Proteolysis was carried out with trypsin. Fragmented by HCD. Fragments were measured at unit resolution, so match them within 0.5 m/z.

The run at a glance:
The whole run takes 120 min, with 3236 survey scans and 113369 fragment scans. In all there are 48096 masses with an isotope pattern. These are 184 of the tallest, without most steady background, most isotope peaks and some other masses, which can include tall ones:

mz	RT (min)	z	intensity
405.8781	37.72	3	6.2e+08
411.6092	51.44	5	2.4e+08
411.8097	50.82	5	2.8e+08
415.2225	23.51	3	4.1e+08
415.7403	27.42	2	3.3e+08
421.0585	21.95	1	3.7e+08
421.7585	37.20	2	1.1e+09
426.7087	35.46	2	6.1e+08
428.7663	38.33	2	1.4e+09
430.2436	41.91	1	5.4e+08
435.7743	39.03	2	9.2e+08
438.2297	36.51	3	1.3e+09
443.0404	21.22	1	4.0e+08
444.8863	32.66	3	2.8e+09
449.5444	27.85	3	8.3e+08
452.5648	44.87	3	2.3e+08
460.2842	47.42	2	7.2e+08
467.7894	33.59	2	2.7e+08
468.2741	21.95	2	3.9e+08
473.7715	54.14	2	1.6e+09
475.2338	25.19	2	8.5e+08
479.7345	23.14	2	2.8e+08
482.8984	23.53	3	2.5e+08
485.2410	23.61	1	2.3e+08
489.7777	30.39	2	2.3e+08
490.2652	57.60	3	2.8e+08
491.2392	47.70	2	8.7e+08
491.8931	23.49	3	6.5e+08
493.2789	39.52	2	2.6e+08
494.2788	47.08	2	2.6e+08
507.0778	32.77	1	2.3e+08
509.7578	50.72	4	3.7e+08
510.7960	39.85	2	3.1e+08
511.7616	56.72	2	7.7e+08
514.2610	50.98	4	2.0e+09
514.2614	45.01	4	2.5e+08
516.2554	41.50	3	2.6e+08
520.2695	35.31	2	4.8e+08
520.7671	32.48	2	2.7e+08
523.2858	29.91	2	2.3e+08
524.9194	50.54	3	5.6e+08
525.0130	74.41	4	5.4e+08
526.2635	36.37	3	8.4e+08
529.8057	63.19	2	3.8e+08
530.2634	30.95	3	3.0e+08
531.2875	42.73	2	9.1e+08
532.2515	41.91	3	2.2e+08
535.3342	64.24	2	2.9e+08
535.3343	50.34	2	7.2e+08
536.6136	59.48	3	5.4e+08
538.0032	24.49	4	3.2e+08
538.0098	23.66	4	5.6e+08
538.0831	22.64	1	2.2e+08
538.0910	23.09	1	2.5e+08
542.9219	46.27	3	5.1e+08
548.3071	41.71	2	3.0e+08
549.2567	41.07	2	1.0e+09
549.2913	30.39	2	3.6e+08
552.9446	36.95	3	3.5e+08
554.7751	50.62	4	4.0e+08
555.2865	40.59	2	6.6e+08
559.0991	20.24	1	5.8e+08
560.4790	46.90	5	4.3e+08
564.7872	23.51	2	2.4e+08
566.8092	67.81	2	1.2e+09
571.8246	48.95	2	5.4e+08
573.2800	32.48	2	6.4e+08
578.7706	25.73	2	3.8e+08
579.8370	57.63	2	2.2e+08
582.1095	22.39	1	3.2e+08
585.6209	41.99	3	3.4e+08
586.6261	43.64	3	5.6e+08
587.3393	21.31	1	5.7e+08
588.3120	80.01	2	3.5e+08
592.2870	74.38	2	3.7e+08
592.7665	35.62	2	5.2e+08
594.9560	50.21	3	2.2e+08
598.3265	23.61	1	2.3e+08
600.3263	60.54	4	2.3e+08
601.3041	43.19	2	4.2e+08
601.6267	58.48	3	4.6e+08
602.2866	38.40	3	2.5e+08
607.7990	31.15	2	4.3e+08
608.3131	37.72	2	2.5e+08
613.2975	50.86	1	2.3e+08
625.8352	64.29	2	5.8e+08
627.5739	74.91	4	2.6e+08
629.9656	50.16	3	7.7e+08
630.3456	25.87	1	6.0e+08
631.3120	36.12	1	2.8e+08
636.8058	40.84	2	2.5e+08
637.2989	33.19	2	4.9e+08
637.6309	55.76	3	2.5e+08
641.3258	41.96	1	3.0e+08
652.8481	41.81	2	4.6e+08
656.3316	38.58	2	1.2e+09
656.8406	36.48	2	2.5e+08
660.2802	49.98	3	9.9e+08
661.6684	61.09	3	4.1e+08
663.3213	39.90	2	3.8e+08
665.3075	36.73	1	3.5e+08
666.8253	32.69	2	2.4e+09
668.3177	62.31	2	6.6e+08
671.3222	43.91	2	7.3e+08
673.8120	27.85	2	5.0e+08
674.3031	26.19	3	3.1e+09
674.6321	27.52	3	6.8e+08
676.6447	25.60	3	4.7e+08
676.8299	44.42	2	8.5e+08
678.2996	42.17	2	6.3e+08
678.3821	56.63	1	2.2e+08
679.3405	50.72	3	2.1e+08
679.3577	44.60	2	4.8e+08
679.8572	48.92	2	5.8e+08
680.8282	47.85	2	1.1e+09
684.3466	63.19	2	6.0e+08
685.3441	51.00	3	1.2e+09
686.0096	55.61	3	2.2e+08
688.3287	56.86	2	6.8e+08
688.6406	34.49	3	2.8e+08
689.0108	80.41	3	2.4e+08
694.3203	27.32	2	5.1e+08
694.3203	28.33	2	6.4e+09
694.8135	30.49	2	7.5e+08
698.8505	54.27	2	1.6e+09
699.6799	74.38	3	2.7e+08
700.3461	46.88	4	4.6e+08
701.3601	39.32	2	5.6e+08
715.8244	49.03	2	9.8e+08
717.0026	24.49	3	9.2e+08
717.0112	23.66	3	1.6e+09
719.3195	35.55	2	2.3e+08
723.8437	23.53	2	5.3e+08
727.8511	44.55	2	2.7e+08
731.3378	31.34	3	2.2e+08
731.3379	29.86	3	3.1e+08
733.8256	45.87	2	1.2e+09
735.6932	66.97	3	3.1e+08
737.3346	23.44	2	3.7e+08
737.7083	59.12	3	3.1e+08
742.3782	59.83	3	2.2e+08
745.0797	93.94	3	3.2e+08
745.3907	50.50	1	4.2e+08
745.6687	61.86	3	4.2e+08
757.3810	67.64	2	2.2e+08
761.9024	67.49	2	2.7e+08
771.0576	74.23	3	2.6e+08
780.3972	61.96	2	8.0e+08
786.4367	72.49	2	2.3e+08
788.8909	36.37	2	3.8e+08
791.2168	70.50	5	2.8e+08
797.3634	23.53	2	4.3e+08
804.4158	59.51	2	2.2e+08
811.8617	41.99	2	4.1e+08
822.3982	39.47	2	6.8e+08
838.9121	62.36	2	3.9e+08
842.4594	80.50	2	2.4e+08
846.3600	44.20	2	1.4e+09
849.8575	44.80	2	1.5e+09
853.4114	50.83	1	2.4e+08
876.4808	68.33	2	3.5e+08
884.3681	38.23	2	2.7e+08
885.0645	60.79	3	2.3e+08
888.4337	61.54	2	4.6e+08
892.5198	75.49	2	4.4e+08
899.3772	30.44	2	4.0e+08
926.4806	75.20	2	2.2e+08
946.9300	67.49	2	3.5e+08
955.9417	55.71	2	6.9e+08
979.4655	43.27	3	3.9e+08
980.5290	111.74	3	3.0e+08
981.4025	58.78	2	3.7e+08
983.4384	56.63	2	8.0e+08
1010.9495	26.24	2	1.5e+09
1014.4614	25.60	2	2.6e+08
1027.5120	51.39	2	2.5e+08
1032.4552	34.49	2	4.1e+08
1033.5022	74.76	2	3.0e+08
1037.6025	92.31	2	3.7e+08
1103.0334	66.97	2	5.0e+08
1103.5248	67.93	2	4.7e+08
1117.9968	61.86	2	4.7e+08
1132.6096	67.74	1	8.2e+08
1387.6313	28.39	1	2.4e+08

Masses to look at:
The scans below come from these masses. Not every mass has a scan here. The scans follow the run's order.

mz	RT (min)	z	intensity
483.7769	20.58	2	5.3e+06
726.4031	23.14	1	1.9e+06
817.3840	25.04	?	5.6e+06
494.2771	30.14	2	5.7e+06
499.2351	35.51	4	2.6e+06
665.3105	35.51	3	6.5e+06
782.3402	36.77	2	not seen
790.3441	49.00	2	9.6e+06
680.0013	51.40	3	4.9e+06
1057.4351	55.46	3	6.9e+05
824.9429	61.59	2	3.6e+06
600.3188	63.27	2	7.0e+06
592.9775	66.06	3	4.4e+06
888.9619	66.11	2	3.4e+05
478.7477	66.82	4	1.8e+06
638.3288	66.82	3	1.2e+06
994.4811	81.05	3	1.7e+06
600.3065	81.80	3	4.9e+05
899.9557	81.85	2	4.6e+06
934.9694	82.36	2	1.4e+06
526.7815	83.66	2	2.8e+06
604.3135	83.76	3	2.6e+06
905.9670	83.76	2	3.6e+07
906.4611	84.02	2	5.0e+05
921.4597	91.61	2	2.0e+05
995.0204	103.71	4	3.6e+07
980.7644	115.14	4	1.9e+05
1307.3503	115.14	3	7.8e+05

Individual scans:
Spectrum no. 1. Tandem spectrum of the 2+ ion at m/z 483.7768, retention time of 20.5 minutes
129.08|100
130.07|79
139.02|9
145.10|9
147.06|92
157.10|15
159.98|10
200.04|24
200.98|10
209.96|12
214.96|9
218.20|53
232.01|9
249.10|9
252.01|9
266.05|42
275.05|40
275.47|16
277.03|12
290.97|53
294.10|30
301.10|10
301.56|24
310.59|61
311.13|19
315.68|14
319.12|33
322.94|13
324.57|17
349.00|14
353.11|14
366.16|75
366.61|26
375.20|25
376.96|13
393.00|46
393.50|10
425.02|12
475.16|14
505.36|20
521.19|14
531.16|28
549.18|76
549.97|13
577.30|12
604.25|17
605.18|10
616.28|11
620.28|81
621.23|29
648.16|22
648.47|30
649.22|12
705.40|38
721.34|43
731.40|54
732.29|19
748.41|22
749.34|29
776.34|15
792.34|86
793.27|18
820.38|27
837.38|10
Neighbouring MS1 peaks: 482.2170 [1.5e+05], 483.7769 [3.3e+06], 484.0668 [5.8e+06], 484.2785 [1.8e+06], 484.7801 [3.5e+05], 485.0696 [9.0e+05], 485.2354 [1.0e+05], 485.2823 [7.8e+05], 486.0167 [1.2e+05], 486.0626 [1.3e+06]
Annotated peaks:
a1: 129.08
y1: 147.06
b5: 549.18
y2: 218.20
a2: 266.05
b5^2: 275.05
y3: 319.12
b2: 294.10
b7: 749.34
b5-H2O: 531.16
b8: 820.38
y2-H2O: 200.04
b2-NH3: 277.03
y6: 616.28
y3-H2O: 301.10
Ranked matches:
#1 RHGPTVTAK (confidence 0.99)

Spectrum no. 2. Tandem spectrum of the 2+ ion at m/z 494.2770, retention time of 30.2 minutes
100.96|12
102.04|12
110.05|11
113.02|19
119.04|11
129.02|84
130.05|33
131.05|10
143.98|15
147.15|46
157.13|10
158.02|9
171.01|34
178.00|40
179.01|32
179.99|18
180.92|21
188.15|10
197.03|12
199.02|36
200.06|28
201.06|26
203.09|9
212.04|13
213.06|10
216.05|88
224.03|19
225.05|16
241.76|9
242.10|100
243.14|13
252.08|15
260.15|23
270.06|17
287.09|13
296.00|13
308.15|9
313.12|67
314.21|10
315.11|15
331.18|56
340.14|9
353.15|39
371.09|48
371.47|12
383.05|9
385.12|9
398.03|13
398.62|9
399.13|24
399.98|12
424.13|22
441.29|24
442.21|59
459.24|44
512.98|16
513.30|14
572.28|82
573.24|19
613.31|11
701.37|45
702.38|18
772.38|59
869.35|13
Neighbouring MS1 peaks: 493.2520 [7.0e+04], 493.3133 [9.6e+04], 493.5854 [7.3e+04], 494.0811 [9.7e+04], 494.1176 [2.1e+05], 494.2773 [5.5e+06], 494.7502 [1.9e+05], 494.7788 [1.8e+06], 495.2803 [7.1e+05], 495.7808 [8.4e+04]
Annotated peaks:
y2-H2O: 242.10
b2: 216.05
y1-H2O: 129.02
y5: 572.28
y3-H2O: 313.12
y7: 772.38
y3: 331.18
y1: 147.15
y6: 701.37
y4: 459.24
b2-NH3: 199.02
b4-NH3: 399.13
y2: 260.15
y5 13C: 573.24
y6 13C: 702.38
b3-NH3: 270.06
b3: 287.09
b4-H2O: 398.03
a2: 188.15
Ranked matches:
#1 TNAEIQAIK (confidence 0.99)

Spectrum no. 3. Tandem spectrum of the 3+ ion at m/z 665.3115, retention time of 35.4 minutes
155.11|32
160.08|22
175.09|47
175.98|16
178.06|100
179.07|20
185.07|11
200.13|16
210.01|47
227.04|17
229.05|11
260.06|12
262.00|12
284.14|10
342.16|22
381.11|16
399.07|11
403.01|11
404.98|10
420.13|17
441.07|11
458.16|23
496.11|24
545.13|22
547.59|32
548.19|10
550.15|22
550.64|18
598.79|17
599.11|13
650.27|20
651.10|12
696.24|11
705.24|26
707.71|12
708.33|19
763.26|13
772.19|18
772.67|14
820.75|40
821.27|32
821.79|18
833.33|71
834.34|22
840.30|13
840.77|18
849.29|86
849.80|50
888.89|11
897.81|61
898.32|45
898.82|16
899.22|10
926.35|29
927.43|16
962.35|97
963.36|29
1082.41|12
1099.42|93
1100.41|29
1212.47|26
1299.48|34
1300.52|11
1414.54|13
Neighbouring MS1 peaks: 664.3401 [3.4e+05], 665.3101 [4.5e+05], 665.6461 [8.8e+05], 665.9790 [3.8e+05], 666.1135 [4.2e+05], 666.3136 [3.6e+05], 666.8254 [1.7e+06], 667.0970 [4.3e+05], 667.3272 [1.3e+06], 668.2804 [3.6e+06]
Annotated peaks:
b4^2: 178.06
y7: 962.35
y8: 1099.42
y14^2: 849.29
y6: 833.33
y15^2: 897.81
y1: 175.09
y13^2: 820.75
y10: 1299.48
y13^3: 547.59
y8 13C: 1100.41
y7 13C: 963.36
y5: 705.24
y9: 1212.47
y3: 458.16
y8^2: 550.15
y6 13C: 834.34
y4: 545.13
y10^2: 650.27
y12^2: 772.19
b2: 200.13
y12-H2O^2: 763.26
y14-H2O^2: 840.30
y15^3: 599.11
y11: 1414.54
y8-NH3: 1082.41
y11^2: 707.71
y15-H2O^2: 888.89
y10 13C: 1300.52
y9^3: 404.98
Ranked matches:
#1 AKPGPEDSLHEQC[Carbamidomethyl]SPWR (confidence 0.99)

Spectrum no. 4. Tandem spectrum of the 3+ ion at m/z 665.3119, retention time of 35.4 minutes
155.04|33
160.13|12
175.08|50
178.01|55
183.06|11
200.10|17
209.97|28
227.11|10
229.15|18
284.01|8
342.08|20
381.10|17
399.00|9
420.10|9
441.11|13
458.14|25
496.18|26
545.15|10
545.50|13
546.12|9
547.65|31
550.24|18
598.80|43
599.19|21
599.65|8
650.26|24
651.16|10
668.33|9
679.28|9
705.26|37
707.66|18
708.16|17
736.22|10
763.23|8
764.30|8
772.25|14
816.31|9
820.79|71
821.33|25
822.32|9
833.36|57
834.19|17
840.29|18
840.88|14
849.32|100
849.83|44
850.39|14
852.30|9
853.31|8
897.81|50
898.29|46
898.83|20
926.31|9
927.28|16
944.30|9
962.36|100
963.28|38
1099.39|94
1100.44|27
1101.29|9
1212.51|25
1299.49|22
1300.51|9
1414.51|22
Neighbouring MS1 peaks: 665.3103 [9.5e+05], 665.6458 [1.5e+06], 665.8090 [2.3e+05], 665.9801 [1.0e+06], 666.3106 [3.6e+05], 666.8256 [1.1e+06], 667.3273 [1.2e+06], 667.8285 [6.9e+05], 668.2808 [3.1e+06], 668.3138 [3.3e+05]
Same precursor as scan 3 and at about the same time. The peaks in common include that scan's y11, y11^2, y12^2, y13^2, y13^3, y14^2, y15^2 and y15^3.
Annotated peaks:
y14^2: 849.32
y7: 962.36
y8: 1099.39
y13^2: 820.79
y6: 833.36
b4^2: 178.01
y1: 175.08
y15^2: 897.81
y7 13C: 963.28
y5: 705.26
y13^3: 547.65
y8 13C: 1100.44
y9: 1212.51
y3: 458.14
y10^2: 650.26
y10: 1299.49
y11: 1414.51
y15^3: 599.19
y8^2: 550.24
y14-H2O^2: 840.29
y11^2: 707.66
b2: 200.10
y6 13C: 834.19
y12^2: 772.25
b15^3: 545.50
b2-NH3: 183.06
y4: 545.15
y10 13C: 1300.51
y7-H2O: 944.30
y6-NH3: 816.31
Ranked matches:
#1 AKPGPEDSLHEQC[Carbamidomethyl]SPWR (confidence 0.99)

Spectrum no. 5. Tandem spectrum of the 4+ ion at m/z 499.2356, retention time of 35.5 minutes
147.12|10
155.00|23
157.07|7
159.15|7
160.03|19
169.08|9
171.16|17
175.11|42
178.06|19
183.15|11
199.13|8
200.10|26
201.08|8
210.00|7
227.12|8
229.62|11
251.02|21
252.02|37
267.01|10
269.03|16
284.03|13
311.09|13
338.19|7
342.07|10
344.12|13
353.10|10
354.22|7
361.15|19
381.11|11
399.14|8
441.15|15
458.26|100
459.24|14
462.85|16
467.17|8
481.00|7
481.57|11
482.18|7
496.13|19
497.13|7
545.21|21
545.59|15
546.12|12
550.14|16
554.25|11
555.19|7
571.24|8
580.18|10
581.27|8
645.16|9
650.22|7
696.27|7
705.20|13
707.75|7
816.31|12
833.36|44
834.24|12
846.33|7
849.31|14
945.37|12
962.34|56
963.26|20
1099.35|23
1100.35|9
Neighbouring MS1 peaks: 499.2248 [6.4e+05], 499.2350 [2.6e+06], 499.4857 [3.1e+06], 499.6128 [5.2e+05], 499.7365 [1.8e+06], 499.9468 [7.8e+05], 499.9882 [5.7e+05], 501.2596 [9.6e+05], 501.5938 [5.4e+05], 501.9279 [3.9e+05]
The same neutral mass as scan 4, in a different charge state and at about the same time. Recurring here: that scan's y5, y6, y7, y8, y8^2, y10^2, y11^2 and y14^2.
Annotated peaks:
y3: 458.26
y7: 962.34
y6: 833.36
y1: 175.11
b2: 200.10
y8: 1099.35
y4: 545.21
y7 13C: 963.26
y2: 361.15
y8^2: 550.14
y3-NH3: 441.15
y14^2: 849.31
y3 13C: 459.24
y5: 705.20
y2-NH3: 344.12
y6 13C: 834.24
y7-NH3: 945.37
y6-NH3: 816.31
y3^2: 229.62
b6: 580.18
y5^2: 353.10
y8 13C: 1100.35
b12^2: 645.16
y11^2: 707.75
b4: 354.22
y10^2: 650.22
y1-H2O: 157.07
W immonium: 159.15
Ranked matches:
#1 AKPGPEDSLHEQC[Carbamidomethyl]SPWR (confidence 0.99)

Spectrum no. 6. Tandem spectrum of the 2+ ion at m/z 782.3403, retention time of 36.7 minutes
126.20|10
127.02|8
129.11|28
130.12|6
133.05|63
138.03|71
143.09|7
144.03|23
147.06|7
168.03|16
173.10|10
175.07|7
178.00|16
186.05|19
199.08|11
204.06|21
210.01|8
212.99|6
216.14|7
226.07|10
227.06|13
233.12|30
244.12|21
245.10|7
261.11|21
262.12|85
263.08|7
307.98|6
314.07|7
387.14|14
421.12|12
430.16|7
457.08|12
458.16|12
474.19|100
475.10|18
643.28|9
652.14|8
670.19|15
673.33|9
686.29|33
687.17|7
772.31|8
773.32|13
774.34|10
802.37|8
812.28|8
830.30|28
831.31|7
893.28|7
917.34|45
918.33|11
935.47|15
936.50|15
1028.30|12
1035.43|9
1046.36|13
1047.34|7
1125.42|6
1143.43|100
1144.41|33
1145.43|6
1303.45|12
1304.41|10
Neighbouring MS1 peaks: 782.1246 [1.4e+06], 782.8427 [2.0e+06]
Annotated peaks:
y11: 1143.43
y4: 474.19
y2: 262.12
y9: 917.34
y11 13C: 1144.41
y6: 686.29
a2: 233.12
y8: 830.30
y2-H2O or b2-NH3: 244.12
b2: 261.11
y4 13C: 475.10
y7^2: 387.14
y10: 1046.36
b3: 421.12
y10-H2O: 1028.30
y12: 1303.45
y4-NH3: 457.08
y9 13C: 918.33
y12 13C: 1304.41
y12-H2O^2: 643.28
y8-H2O: 812.28
y12^2: 652.14
y8 13C: 831.31
y1: 175.07
y6 13C: 687.17
y10 13C: 1047.34
y11-H2O: 1125.42
Ranked matches:
#1 LFC[Carbamidomethyl]PESGSPDPDSR (confidence 0.99)

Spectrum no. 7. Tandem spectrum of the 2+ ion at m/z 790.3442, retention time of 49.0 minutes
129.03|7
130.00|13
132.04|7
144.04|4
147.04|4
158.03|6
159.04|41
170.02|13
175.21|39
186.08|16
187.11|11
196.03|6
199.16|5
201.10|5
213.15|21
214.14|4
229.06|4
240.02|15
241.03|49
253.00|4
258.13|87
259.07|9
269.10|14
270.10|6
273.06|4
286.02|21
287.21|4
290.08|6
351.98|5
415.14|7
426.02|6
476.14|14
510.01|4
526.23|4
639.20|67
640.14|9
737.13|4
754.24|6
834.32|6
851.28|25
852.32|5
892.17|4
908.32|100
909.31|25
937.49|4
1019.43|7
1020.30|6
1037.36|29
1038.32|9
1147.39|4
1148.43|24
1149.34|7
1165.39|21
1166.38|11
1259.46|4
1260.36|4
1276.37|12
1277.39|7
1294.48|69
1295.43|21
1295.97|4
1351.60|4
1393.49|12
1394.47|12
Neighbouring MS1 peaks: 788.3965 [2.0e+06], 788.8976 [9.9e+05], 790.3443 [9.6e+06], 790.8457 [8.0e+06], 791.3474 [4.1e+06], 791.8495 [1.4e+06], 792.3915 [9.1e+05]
Annotated peaks:
y7: 908.32
a2: 258.13
y10: 1294.48
y4: 639.20
y1: 175.21
y8: 1037.36
y6: 851.28
y7 13C: 909.31
y9-NH3: 1148.43
y9: 1165.39
y10 13C: 1295.43
b2: 286.02
b2-NH3: 269.10
y3: 476.14
y11: 1393.49
y10-H2O: 1276.37
y11 13C: 1394.47
y9 13C: 1166.38
y8 13C: 1038.32
y4 13C: 640.14
y9-NH3 13C: 1149.34
b3: 415.14
y8-H2O: 1019.43
y6^2: 426.02
y6-NH3: 834.32
y2: 290.08
y5: 754.24
y1-NH3: 158.03
y6 13C: 852.32
b4-NH3: 526.23
y5-NH3: 737.13
y9-H2O: 1147.39
y2-NH3: 273.06
Ranked matches:
#1 WVEQEGPDYWDR (confidence 0.99)

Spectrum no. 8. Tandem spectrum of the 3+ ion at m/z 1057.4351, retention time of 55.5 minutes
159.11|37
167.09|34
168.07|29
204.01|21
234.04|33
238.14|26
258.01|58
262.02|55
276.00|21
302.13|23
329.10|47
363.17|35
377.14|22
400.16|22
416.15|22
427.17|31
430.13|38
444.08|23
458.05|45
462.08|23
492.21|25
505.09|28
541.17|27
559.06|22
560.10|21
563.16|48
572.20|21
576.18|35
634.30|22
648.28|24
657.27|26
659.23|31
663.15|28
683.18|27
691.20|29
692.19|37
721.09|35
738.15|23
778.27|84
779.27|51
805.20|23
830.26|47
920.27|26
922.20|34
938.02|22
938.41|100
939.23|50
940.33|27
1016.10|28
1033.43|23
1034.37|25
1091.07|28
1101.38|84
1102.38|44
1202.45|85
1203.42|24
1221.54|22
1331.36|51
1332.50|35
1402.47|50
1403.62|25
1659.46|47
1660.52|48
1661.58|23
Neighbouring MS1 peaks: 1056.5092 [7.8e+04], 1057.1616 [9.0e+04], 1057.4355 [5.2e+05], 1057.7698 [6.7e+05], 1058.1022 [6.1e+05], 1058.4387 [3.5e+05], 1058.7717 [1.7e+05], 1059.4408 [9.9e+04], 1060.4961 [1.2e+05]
Annotated peaks:
y9: 938.41
y11: 1202.45
y8: 778.27
y10: 1101.38
b2: 262.02
y12: 1331.36
y8 13C: 779.27
y9 13C: 939.23
y5: 563.16
y10 13C: 1102.38
b4-H2O: 430.13
W immonium: 159.11
y7: 721.09
y3: 363.17
y12 13C: 1332.50
a2: 234.04
b6: 691.20
b5: 505.09
a6: 663.15
b9-NH3: 1034.37
y4: 492.21
y11 13C: 1203.42
b9-H2O: 1033.43
y6: 634.30
b3: 377.14
y2: 276.00
Ranked matches:
#1 NFDAGWC[Carbamidomethyl]SIGASNNPC[Carbamidomethyl]SETYC[Carbamidomethyl]GSAAESEK at M+1 (confidence 0.80)
#2 NFDAGWC[Carbamidomethyl]SIGASN[Deamidated]NPC[Carbamidomethyl]SETYC[Carbamidomethyl]GSAAESEK (confidence 0.05)
The extra dalton could be deamidation or an isotope peak.

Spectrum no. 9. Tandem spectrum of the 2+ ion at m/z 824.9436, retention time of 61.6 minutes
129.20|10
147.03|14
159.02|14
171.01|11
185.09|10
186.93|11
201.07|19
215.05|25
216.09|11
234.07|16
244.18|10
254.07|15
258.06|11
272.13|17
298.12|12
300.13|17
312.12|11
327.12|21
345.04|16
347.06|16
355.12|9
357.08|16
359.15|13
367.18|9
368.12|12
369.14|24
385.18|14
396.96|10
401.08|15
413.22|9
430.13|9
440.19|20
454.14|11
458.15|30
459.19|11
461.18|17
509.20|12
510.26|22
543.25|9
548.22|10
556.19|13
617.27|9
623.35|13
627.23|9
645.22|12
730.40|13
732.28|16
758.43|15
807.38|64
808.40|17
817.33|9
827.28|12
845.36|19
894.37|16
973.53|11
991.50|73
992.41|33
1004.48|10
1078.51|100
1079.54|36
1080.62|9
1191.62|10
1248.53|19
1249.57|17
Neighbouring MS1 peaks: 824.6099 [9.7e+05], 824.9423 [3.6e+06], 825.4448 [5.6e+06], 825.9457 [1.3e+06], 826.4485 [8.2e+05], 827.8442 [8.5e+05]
Annotated peaks:
y10: 1078.51
y9: 991.50
y7: 807.38
y10 13C: 1079.54
y9 13C: 992.41
b5: 458.15
y4: 510.26
b5-H2O: 440.19
y12: 1248.53
a3: 272.13
y12 13C: 1249.57
b3: 300.13
y7 13C: 808.40
y2: 234.07
y8: 894.37
y3: 347.06
b4: 401.08
y1: 147.03
a2: 159.02
y5: 623.35
b2: 186.93
b5 13C: 459.19
y11: 1191.62
a6: 543.25
a5: 430.13
Ranked matches:
#1 ADLTGISPSPSLYLSK (confidence 0.99)

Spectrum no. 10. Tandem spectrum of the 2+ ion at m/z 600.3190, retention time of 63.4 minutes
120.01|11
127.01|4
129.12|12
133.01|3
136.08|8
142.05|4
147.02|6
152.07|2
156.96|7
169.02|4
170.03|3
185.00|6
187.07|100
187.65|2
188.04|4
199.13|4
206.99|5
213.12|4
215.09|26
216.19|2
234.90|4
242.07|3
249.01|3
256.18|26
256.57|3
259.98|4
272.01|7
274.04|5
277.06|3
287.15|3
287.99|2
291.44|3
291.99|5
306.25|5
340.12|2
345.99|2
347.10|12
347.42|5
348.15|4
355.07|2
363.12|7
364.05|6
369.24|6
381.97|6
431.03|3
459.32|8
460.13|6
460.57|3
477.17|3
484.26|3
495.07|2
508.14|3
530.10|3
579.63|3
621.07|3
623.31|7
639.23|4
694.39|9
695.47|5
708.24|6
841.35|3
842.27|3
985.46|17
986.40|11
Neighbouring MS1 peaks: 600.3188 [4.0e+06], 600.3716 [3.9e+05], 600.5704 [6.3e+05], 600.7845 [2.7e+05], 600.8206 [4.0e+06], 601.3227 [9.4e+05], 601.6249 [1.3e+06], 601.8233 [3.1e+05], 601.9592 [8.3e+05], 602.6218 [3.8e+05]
Annotated peaks:
a2: 187.07
b2: 215.09
y9: 985.46
y1-H2O: 129.12
y3: 347.10
F immonium: 120.01
y9 13C: 986.40
y6: 694.39
Y immonium: 136.08
y5: 623.31
b3: 272.01
y1: 147.02
y6 13C: 695.47
y2-H2O: 242.07
y7: 841.35
Ranked matches:
#1 DVGSFAYLSIK (confidence 0.99)

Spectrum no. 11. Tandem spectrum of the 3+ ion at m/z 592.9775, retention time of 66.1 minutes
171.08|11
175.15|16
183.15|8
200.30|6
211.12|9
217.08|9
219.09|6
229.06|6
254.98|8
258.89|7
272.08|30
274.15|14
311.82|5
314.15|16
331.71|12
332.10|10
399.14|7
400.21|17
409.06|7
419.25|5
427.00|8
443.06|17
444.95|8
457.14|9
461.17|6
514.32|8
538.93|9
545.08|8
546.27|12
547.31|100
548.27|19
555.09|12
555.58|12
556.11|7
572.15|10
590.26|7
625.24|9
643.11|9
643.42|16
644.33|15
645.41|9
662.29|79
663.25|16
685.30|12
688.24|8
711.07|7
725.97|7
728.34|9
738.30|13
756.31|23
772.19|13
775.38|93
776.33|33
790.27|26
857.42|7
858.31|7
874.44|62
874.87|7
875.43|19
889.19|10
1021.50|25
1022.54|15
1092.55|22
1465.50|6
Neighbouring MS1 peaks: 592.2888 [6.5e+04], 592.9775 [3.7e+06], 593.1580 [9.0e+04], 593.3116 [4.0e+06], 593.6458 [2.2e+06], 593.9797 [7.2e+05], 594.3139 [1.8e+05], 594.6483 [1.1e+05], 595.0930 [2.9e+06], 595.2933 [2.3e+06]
Annotated peaks:
y4: 547.31
y6: 775.38
y5: 662.29
y7: 874.44
y6 13C: 776.33
y2: 272.08
y8: 1021.50
b7: 756.31
y9: 1092.55
y4 13C: 548.27
b8-H2O^2: 443.06
y3: 400.21
y1: 175.15
y5 13C: 663.25
y8 13C: 1022.54
y4^2: 274.15
b7-H2O: 738.30
y5^2: 331.71
b6: 685.30
y14^3: 555.58
b2: 211.12
a2: 183.15
b4-H2O: 409.06
y7-NH3: 857.42
a4: 399.14
Ranked matches:
#1 LPTDEEAFVIDFKPR (confidence 0.99)

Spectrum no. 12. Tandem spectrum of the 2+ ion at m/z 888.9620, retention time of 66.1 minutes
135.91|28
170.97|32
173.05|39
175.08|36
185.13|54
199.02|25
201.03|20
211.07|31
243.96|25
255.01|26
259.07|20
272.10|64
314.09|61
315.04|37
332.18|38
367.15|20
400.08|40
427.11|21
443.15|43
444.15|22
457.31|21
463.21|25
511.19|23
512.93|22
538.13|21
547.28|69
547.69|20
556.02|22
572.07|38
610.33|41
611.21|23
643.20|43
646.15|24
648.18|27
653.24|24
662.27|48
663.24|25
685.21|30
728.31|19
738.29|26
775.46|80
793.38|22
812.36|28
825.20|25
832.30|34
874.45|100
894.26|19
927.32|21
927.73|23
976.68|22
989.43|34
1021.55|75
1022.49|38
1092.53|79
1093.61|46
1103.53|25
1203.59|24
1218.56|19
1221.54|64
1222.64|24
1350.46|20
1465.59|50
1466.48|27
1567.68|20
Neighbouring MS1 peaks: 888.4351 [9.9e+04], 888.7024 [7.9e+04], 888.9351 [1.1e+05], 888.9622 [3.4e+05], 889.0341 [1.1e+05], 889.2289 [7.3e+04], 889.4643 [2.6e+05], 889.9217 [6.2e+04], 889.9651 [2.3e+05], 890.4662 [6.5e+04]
Same neutral mass as scan 11, at another charge and at about the same time. The peaks in common include that scan's y2, y3, y4, y5, y6, y7, y8 and y9.
Annotated peaks:
y7: 874.45
y6: 775.46
y9: 1092.53
y8: 1021.55
y4: 547.28
y2: 272.10
y10: 1221.54
y12: 1465.59
y5: 662.27
y9 13C: 1093.61
y3: 400.08
y8 13C: 1022.49
y1: 175.08
y14^2: 832.30
b2: 211.07
b6: 685.21
y12 13C: 1466.48
b7-H2O: 738.29
y2-NH3: 255.01
y5 13C: 663.24
y10-H2O: 1203.59
y10 13C: 1222.64
y8^2: 511.19
b5-H2O: 538.13
b4: 427.11
a7: 728.31
Ranked matches:
#1 LPTDEEAFVIDFKPR (confidence 0.99)

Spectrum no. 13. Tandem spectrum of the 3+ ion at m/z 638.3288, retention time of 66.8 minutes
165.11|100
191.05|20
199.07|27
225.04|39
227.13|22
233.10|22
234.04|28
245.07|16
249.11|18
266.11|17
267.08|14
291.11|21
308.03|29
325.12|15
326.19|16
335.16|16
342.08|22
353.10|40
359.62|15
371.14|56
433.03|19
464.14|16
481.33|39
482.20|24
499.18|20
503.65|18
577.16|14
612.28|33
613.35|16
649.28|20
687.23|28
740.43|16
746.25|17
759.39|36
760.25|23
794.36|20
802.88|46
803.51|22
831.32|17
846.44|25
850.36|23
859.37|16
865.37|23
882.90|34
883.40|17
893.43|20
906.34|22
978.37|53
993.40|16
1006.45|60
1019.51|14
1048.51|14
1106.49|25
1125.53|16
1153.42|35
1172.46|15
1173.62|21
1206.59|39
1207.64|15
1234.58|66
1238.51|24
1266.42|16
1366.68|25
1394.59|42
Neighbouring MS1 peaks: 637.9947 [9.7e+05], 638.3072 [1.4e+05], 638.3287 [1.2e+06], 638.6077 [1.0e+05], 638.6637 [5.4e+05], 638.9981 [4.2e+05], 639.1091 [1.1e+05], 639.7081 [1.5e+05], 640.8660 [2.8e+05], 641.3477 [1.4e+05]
Annotated peaks:
b8: 1006.45
y3: 371.14
y13^2: 802.88
y3-H2O: 353.10
y6: 759.39
b9: 1153.42
y14^2: 882.90
y5: 612.28
b2: 308.03
y2: 234.04
y6 13C: 760.25
y7: 906.34
b7: 893.43
b5: 649.28
y4: 499.18
b8^2: 503.65
b13-NH3^2 or b13-H2O^2: 831.32
b6: 746.25
y5 13C: 613.35
b5^2: 325.12
b9^2: 577.16
y8: 1019.51
Ranked matches:
#1 FC[Carbamidomethyl]ANRPFLFFIQHSK at M+1 (confidence 0.99)

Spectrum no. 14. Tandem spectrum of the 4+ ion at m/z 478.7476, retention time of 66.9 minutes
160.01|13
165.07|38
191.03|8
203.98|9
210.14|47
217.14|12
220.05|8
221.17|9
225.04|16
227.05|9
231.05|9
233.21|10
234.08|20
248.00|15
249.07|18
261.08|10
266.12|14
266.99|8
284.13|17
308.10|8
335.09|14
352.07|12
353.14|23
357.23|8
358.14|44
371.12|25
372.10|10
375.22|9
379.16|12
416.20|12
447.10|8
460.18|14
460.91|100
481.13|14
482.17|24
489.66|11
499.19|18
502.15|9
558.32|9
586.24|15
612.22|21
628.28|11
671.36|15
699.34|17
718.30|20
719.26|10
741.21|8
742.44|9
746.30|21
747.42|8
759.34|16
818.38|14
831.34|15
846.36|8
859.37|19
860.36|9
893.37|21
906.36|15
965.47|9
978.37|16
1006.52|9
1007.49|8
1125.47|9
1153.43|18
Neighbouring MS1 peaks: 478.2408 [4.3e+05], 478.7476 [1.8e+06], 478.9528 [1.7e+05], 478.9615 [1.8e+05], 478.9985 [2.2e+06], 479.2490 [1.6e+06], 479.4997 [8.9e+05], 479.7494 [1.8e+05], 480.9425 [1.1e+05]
Annotated peaks:
y3: 371.12
y4-NH3: 482.17
y3-H2O: 353.14
y5: 612.22
b7: 893.37
b6: 746.30
a6: 718.30
y2: 234.08
y4: 499.19
b9: 1153.43
y6: 759.34
y7: 906.36
b3: 379.16
b8: 1006.52
b6 13C: 747.42
y6-H2O: 741.21
b2: 308.10
b7^2: 447.10
Ranked matches:
#1 FC[Carbamidomethyl]ANRPFLFFIQHSK (confidence 0.99)

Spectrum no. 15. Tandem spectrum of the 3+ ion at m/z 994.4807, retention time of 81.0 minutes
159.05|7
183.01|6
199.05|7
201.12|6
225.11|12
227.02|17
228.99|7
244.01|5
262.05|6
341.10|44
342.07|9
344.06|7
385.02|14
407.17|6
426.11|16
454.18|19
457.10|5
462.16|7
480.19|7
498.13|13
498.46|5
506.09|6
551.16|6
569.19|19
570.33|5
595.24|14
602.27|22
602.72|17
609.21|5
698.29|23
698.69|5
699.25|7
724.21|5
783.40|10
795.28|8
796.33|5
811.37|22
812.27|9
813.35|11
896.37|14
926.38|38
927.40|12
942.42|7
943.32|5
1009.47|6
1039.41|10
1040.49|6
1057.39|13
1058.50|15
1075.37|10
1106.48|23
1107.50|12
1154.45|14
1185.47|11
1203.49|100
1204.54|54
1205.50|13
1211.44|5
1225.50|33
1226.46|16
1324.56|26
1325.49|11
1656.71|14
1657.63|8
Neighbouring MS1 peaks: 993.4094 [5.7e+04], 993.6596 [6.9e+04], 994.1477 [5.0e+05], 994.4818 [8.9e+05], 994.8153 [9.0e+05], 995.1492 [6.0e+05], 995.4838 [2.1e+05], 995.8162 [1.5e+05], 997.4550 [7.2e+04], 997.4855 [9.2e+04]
Annotated peaks:
y11: 1203.49
y11 13C: 1204.54
b6: 698.29
y10: 1106.48
y11^2: 602.27
b5: 569.19
b3: 385.02
y8: 896.37
y15: 1656.71
b4: 498.13
y10 13C: 1107.50
b2: 225.11
y11-H2O: 1185.47
y15 13C: 1657.63
y7: 795.28
y4: 462.16
b4-H2O: 480.19
b5-H2O: 551.16
y9: 1009.47
y2: 262.05
y2-H2O: 244.01
y7 13C: 796.33
b5 13C: 570.33
y5: 609.21
y6: 724.21
b8^2: 457.10
Ranked matches:
#1 SHC[Carbamidomethyl]IAEVDKDAVPENLPPLTADFAEDK (confidence 0.98)

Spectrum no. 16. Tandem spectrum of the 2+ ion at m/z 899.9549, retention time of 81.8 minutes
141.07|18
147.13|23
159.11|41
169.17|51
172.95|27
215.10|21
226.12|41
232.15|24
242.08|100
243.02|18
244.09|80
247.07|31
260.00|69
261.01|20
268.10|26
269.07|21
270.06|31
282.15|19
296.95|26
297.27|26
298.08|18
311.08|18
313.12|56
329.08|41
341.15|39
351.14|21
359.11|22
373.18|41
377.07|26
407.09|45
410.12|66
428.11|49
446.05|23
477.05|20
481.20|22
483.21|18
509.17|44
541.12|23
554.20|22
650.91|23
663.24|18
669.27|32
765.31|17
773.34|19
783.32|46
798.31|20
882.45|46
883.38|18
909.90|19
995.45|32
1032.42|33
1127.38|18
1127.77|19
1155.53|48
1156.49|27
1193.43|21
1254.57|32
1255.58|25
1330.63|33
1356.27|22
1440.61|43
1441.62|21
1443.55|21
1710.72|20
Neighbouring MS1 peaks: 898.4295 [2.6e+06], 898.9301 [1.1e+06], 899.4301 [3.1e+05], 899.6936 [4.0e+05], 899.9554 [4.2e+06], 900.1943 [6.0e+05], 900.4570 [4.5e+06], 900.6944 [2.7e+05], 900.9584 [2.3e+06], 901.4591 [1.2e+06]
Annotated peaks:
b3-H2O: 242.08
y2: 244.09
b3: 260.00
b5-H2O: 428.11
y9: 1155.53
y6: 783.32
y7: 882.45
y3: 407.09
y12: 1440.61
y2-H2O: 226.12
b2: 159.11
b4-H2O: 341.15
y8: 995.45
y5: 669.27
y10: 1254.57
y9 13C: 1156.49
y10 13C: 1255.58
a3: 232.15
b5: 446.05
y1: 147.13
y4: 554.20
b4: 359.11
y12 13C: 1441.62
b2-H2O: 141.07
y7 13C: 883.38
y6-H2O: 765.31
Ranked matches:
#1 TGTVSVVC[Carbamidomethyl]LVNDFYPK (confidence 0.99)

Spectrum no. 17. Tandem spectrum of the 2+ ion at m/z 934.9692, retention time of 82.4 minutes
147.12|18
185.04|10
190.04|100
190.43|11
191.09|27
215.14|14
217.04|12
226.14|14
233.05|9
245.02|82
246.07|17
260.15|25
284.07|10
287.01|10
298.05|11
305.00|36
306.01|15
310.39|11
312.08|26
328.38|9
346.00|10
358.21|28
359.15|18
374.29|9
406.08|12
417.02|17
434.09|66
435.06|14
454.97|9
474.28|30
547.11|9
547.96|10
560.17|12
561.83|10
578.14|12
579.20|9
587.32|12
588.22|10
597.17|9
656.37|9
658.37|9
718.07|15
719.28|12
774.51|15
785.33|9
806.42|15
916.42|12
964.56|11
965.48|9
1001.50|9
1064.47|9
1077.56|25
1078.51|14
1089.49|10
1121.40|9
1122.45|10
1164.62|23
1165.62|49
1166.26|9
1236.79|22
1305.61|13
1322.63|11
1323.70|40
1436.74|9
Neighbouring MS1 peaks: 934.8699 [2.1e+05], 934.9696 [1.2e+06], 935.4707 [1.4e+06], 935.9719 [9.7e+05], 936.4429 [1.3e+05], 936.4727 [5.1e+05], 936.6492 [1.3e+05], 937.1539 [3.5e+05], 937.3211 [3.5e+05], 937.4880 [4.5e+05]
Annotated peaks:
b1: 190.04
b3: 434.09
b2: 305.00
y4: 474.28
y2: 260.15
y10: 1077.56
y11: 1164.62
y1: 147.12
y10 13C: 1078.51
b3 13C: 435.06
a3: 406.08
y5: 587.32
y13: 1322.63
b2-H2O: 287.01
b4: 547.11
y6: 658.37
b10: 1064.47
Ranked matches:
#1 [Acetyl]-M[Oxidation]DELSASNGTFALTLLK (confidence 0.99)

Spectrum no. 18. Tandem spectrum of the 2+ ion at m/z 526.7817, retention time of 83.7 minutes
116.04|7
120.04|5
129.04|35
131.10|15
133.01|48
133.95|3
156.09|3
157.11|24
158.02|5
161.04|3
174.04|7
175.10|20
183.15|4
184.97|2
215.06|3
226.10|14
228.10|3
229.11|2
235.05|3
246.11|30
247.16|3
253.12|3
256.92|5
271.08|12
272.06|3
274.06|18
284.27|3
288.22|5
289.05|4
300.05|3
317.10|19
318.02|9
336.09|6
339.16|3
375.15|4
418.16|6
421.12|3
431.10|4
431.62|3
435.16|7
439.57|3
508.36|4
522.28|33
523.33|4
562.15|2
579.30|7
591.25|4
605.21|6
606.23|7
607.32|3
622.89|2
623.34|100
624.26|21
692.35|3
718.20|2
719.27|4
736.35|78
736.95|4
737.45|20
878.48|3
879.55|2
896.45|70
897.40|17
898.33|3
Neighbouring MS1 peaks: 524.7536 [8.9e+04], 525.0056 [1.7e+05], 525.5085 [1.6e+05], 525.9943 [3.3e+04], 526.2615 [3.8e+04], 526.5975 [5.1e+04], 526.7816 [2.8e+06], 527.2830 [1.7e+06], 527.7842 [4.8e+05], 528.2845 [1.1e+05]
Annotated peaks:
y5: 623.34
y6: 736.35
y7: 896.45
a1: 129.04
y4: 522.28
b1: 157.11
y5 13C: 624.26
y1: 175.10
b2: 317.10
y7 13C: 897.40
y2-NH3: 271.08
y3: 435.16
F immonium: 120.04
y2: 288.22
y4 13C: 523.33
Ranked matches:
#1 [Carbamyl]-LC[Carbamidomethyl]ITSFLR (confidence 0.85)

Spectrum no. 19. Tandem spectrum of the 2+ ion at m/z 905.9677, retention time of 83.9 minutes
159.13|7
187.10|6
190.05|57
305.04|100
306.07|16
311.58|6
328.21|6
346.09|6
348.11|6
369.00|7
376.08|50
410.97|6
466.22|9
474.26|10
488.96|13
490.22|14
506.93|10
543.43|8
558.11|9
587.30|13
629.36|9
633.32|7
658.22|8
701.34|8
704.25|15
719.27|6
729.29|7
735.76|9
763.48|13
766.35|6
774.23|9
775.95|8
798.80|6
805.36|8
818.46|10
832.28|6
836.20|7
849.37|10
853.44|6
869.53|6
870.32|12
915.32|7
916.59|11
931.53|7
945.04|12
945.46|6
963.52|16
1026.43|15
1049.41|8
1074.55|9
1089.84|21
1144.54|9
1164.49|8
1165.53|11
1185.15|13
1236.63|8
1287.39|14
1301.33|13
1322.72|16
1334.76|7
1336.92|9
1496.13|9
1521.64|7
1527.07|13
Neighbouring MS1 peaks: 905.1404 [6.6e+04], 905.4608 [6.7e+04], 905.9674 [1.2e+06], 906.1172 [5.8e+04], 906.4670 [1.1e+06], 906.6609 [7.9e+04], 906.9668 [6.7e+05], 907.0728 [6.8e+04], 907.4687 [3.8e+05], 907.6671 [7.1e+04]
Relative to scan 17, this peptide measures about 58.00 Da lighter. Shared peaks include scan 17's y4, y5, y11 and y13. Moved by the same mass: scan 17's b3 to 376.08.
Annotated peaks:
b3: 376.08
y13: 1322.72
y9: 963.52
y5: 587.30
y4: 474.26
b5-H2O: 558.11
y7: 805.36
y11: 1164.49
a3: 348.11
y9-H2O: 945.46
Ranked matches:
#1 MDELSASNGTFALTLLK (confidence 0.99)

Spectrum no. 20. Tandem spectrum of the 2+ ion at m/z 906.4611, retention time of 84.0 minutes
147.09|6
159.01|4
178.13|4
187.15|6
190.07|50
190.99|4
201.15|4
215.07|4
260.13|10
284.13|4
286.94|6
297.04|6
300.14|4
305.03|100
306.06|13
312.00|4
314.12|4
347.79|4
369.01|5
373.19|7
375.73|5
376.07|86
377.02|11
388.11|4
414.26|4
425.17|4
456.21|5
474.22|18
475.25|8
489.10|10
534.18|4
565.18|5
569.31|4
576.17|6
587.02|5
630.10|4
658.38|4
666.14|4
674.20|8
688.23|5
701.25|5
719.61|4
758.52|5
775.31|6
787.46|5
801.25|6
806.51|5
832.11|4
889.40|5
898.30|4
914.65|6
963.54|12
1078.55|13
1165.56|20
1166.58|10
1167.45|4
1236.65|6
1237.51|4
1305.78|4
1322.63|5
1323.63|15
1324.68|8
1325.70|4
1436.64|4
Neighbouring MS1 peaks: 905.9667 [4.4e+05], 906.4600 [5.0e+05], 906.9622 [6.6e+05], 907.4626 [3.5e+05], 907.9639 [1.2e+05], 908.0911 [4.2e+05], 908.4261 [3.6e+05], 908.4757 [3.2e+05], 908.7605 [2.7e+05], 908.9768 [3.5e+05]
Against scan 19, the neutral mass is about 0.99 Da heavier. Recurring here: scan 19's b3, y4 and y9.
Annotated peaks:
b3: 376.07
y11: 1165.56
y4: 474.22
y13: 1323.63
y10: 1078.55
y9: 963.54
b3 13C: 377.02
y11 13C: 1166.58
y2: 260.13
b4: 489.10
y13 13C: 1324.68
y4 13C: 475.25
y3: 373.19
y1: 147.09
b5: 576.17
y12: 1236.65
y7-H2O: 787.46
y4-H2O: 456.21
y6: 658.38
y5-H2O: 569.31
y12 13C: 1237.51
Ranked matches:
#1 MDELSASN[Deamidated]GTFALTLLK (confidence 0.98)

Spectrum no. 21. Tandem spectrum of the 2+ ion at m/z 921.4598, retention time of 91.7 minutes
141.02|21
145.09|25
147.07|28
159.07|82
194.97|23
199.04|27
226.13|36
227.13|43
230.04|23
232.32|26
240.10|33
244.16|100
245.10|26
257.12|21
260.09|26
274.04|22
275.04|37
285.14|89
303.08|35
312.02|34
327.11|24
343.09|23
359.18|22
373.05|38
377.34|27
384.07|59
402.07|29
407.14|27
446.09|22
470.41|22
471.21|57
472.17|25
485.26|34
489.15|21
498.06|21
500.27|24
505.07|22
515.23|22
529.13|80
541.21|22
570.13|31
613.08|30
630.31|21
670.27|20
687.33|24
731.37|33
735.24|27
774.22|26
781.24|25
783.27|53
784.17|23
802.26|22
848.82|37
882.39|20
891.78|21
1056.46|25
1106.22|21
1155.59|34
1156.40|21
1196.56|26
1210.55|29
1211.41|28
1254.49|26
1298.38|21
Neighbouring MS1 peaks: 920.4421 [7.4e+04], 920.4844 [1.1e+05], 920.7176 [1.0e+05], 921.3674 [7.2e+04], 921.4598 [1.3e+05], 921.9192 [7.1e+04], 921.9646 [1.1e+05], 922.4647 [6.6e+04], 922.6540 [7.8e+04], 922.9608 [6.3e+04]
Compared with scan 16, the neutral mass is about 43.01 Da heavier. The peaks in common include scan 16's y1, y2, y3, y6, y7, y9 and y10. Moved by the same mass: scan 16's b3 to 303.08, b4 to 402.07, b5 to 489.15.
Annotated peaks:
y2: 244.16
b3-H2O: 285.14
b4-H2O: 384.07
b5-H2O: 471.21
y6: 783.27
y2-NH3: 227.13
a3: 275.04
y2-H2O: 226.13
b3: 303.08
y9: 1155.59
b4: 402.07
y1: 147.07
y3: 407.14
y10: 1254.49
b1: 145.09
b5-H2O 13C: 472.17
b7: 687.33
y6 13C: 784.17
b5: 489.15
y9 13C: 1156.40
y7: 882.39
Ranked matches:
#1 [Carbamyl]-TGTVSVVC[Carbamidomethyl]LVNDFYPK (confidence 0.85)

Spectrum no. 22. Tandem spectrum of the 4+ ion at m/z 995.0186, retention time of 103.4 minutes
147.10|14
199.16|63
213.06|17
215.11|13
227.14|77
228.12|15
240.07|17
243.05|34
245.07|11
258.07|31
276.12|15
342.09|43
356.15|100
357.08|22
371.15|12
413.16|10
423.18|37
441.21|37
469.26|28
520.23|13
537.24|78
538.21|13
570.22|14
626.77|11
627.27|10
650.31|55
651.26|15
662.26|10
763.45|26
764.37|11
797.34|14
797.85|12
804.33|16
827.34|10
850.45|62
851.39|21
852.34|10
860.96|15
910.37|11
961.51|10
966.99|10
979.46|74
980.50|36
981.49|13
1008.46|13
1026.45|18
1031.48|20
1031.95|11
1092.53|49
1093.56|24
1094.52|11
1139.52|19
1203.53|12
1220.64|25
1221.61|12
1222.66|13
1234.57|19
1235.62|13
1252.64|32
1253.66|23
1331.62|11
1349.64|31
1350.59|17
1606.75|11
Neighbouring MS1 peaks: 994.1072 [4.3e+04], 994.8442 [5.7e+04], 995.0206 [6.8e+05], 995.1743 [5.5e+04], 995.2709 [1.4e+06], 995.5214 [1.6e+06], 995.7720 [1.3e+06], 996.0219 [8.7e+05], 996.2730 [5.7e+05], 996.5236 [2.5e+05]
Annotated peaks:
b3: 356.15
y4: 537.24
b2: 227.14
y8: 979.46
a2: 199.16
y7: 850.45
y5: 650.31
y9: 1092.53
y3: 423.18
y8 13C: 980.50
y11: 1349.64
y2-H2O: 258.07
b4: 469.26
y6: 763.45
y10: 1220.64
y9 13C: 1093.56
b3 13C: 357.08
y7 13C: 851.39
y11 13C: 1350.59
y5 13C: 651.26
y2: 276.12
y1: 147.10
y4 13C: 538.21
y4-NH3: 520.23
y10-NH3: 1203.53
y10 13C: 1221.61
y6 13C: 764.37
y11-H2O: 1331.62
b9-H2O: 910.37
y8-H2O: 961.51
Ranked matches:
#1 ILELPFASGTM[Carbamidomethyl]SMLVLLPDEVSNLEQLESIINFEK (confidence 0.15)
#2 ILELPFASGTMSM[Carbamidomethyl]LVLLPDEVSNLEQLESIINFEK (confidence 0.10)
#3 ILELPFASGTMSMLVLLPDE[Carbamidomethyl]VSNLEQLESIINFEK (confidence 0.05)
Same sequence; the site is what is uncertain.

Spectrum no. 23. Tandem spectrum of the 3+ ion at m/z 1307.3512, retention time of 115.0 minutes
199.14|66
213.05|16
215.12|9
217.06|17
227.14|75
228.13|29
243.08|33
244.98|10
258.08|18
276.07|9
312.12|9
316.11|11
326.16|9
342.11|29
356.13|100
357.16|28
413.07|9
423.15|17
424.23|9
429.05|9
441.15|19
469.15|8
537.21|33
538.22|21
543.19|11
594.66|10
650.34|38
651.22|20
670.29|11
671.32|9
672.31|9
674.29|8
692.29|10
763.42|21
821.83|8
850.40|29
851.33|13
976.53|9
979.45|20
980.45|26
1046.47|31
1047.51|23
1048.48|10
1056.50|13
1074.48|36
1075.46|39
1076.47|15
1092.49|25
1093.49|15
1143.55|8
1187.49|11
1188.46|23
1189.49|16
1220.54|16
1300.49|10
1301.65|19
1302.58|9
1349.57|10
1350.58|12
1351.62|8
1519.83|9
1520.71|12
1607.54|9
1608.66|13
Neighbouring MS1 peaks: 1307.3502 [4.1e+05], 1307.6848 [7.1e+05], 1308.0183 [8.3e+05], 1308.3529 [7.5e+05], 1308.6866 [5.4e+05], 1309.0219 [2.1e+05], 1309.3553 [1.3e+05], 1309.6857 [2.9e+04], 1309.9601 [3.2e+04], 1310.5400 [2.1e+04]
Annotated peaks:
b3: 356.13
b2: 227.14
a2: 199.14
y9-NH3: 1075.46
y5: 650.34
y4: 537.21
y7: 850.40
b3 13C: 357.16
y9: 1092.49
y6: 763.42
y8: 979.45
y5 13C: 651.22
prec-H2O^3: 1301.65
y2-H2O: 258.08
y3: 423.15
y10: 1220.54
y9-NH3 13C: 1076.47
y9 13C: 1093.49
y7 13C: 851.33
b25^2 or a13: 1350.58
y11: 1349.57
y2: 276.07
b4: 469.15
Ranked matches:
#1 ILELPFASGTMSMLVLLPDEVSNLEQLESIINFEK (confidence 0.90)

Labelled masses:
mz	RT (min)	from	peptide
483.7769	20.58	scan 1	RHGPTVTAK
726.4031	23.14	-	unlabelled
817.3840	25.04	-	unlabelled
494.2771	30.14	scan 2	TNAEIQAIK
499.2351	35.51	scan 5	AKPGPEDSLHEQC[Carbamidomethyl]SPWR
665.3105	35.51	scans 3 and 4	AKPGPEDSLHEQC[Carbamidomethyl]SPWR
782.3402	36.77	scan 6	LFC[Carbamidomethyl]PESGSPDPDSR
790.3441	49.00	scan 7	WVEQEGPDYWDR
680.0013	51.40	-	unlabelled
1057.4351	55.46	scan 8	NFDAGWC[Carbamidomethyl]SIGASNNPC[Carbamidomethyl]SETYC[Carbamidomethyl]GSAAESEK at M+1 (uncertain)
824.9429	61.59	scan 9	ADLTGISPSPSLYLSK
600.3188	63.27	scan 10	DVGSFAYLSIK
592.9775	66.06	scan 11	LPTDEEAFVIDFKPR
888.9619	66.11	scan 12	LPTDEEAFVIDFKPR
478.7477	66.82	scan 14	FC[Carbamidomethyl]ANRPFLFFIQHSK
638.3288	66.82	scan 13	FC[Carbamidomethyl]ANRPFLFFIQHSK at M+1
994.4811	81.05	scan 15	SHC[Carbamidomethyl]IAEVDKDAVPENLPPLTADFAEDK
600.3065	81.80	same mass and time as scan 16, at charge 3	TGTVSVVC[Carbamidomethyl]LVNDFYPK
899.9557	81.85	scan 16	TGTVSVVC[Carbamidomethyl]LVNDFYPK
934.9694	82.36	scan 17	[Acetyl]-M[Oxidation]DELSASNGTFALTLLK
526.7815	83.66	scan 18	[Carbamyl]-LC[Carbamidomethyl]ITSFLR
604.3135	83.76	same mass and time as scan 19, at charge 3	MDELSASNGTFALTLLK
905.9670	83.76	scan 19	MDELSASNGTFALTLLK
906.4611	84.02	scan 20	MDELSASN[Deamidated]GTFALTLLK
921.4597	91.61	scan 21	[Carbamyl]-TGTVSVVC[Carbamidomethyl]LVNDFYPK
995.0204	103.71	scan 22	ILELPFASGTM[Carbamidomethyl]SMLVLLPDEVSNLEQLESIINFEK (only a guess)
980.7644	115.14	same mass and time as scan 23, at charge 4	ILELPFASGTMSMLVLLPDEVSNLEQLESIINFEK
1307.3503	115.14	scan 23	ILELPFASGTMSMLVLLPDEVSNLEQLESIINFEK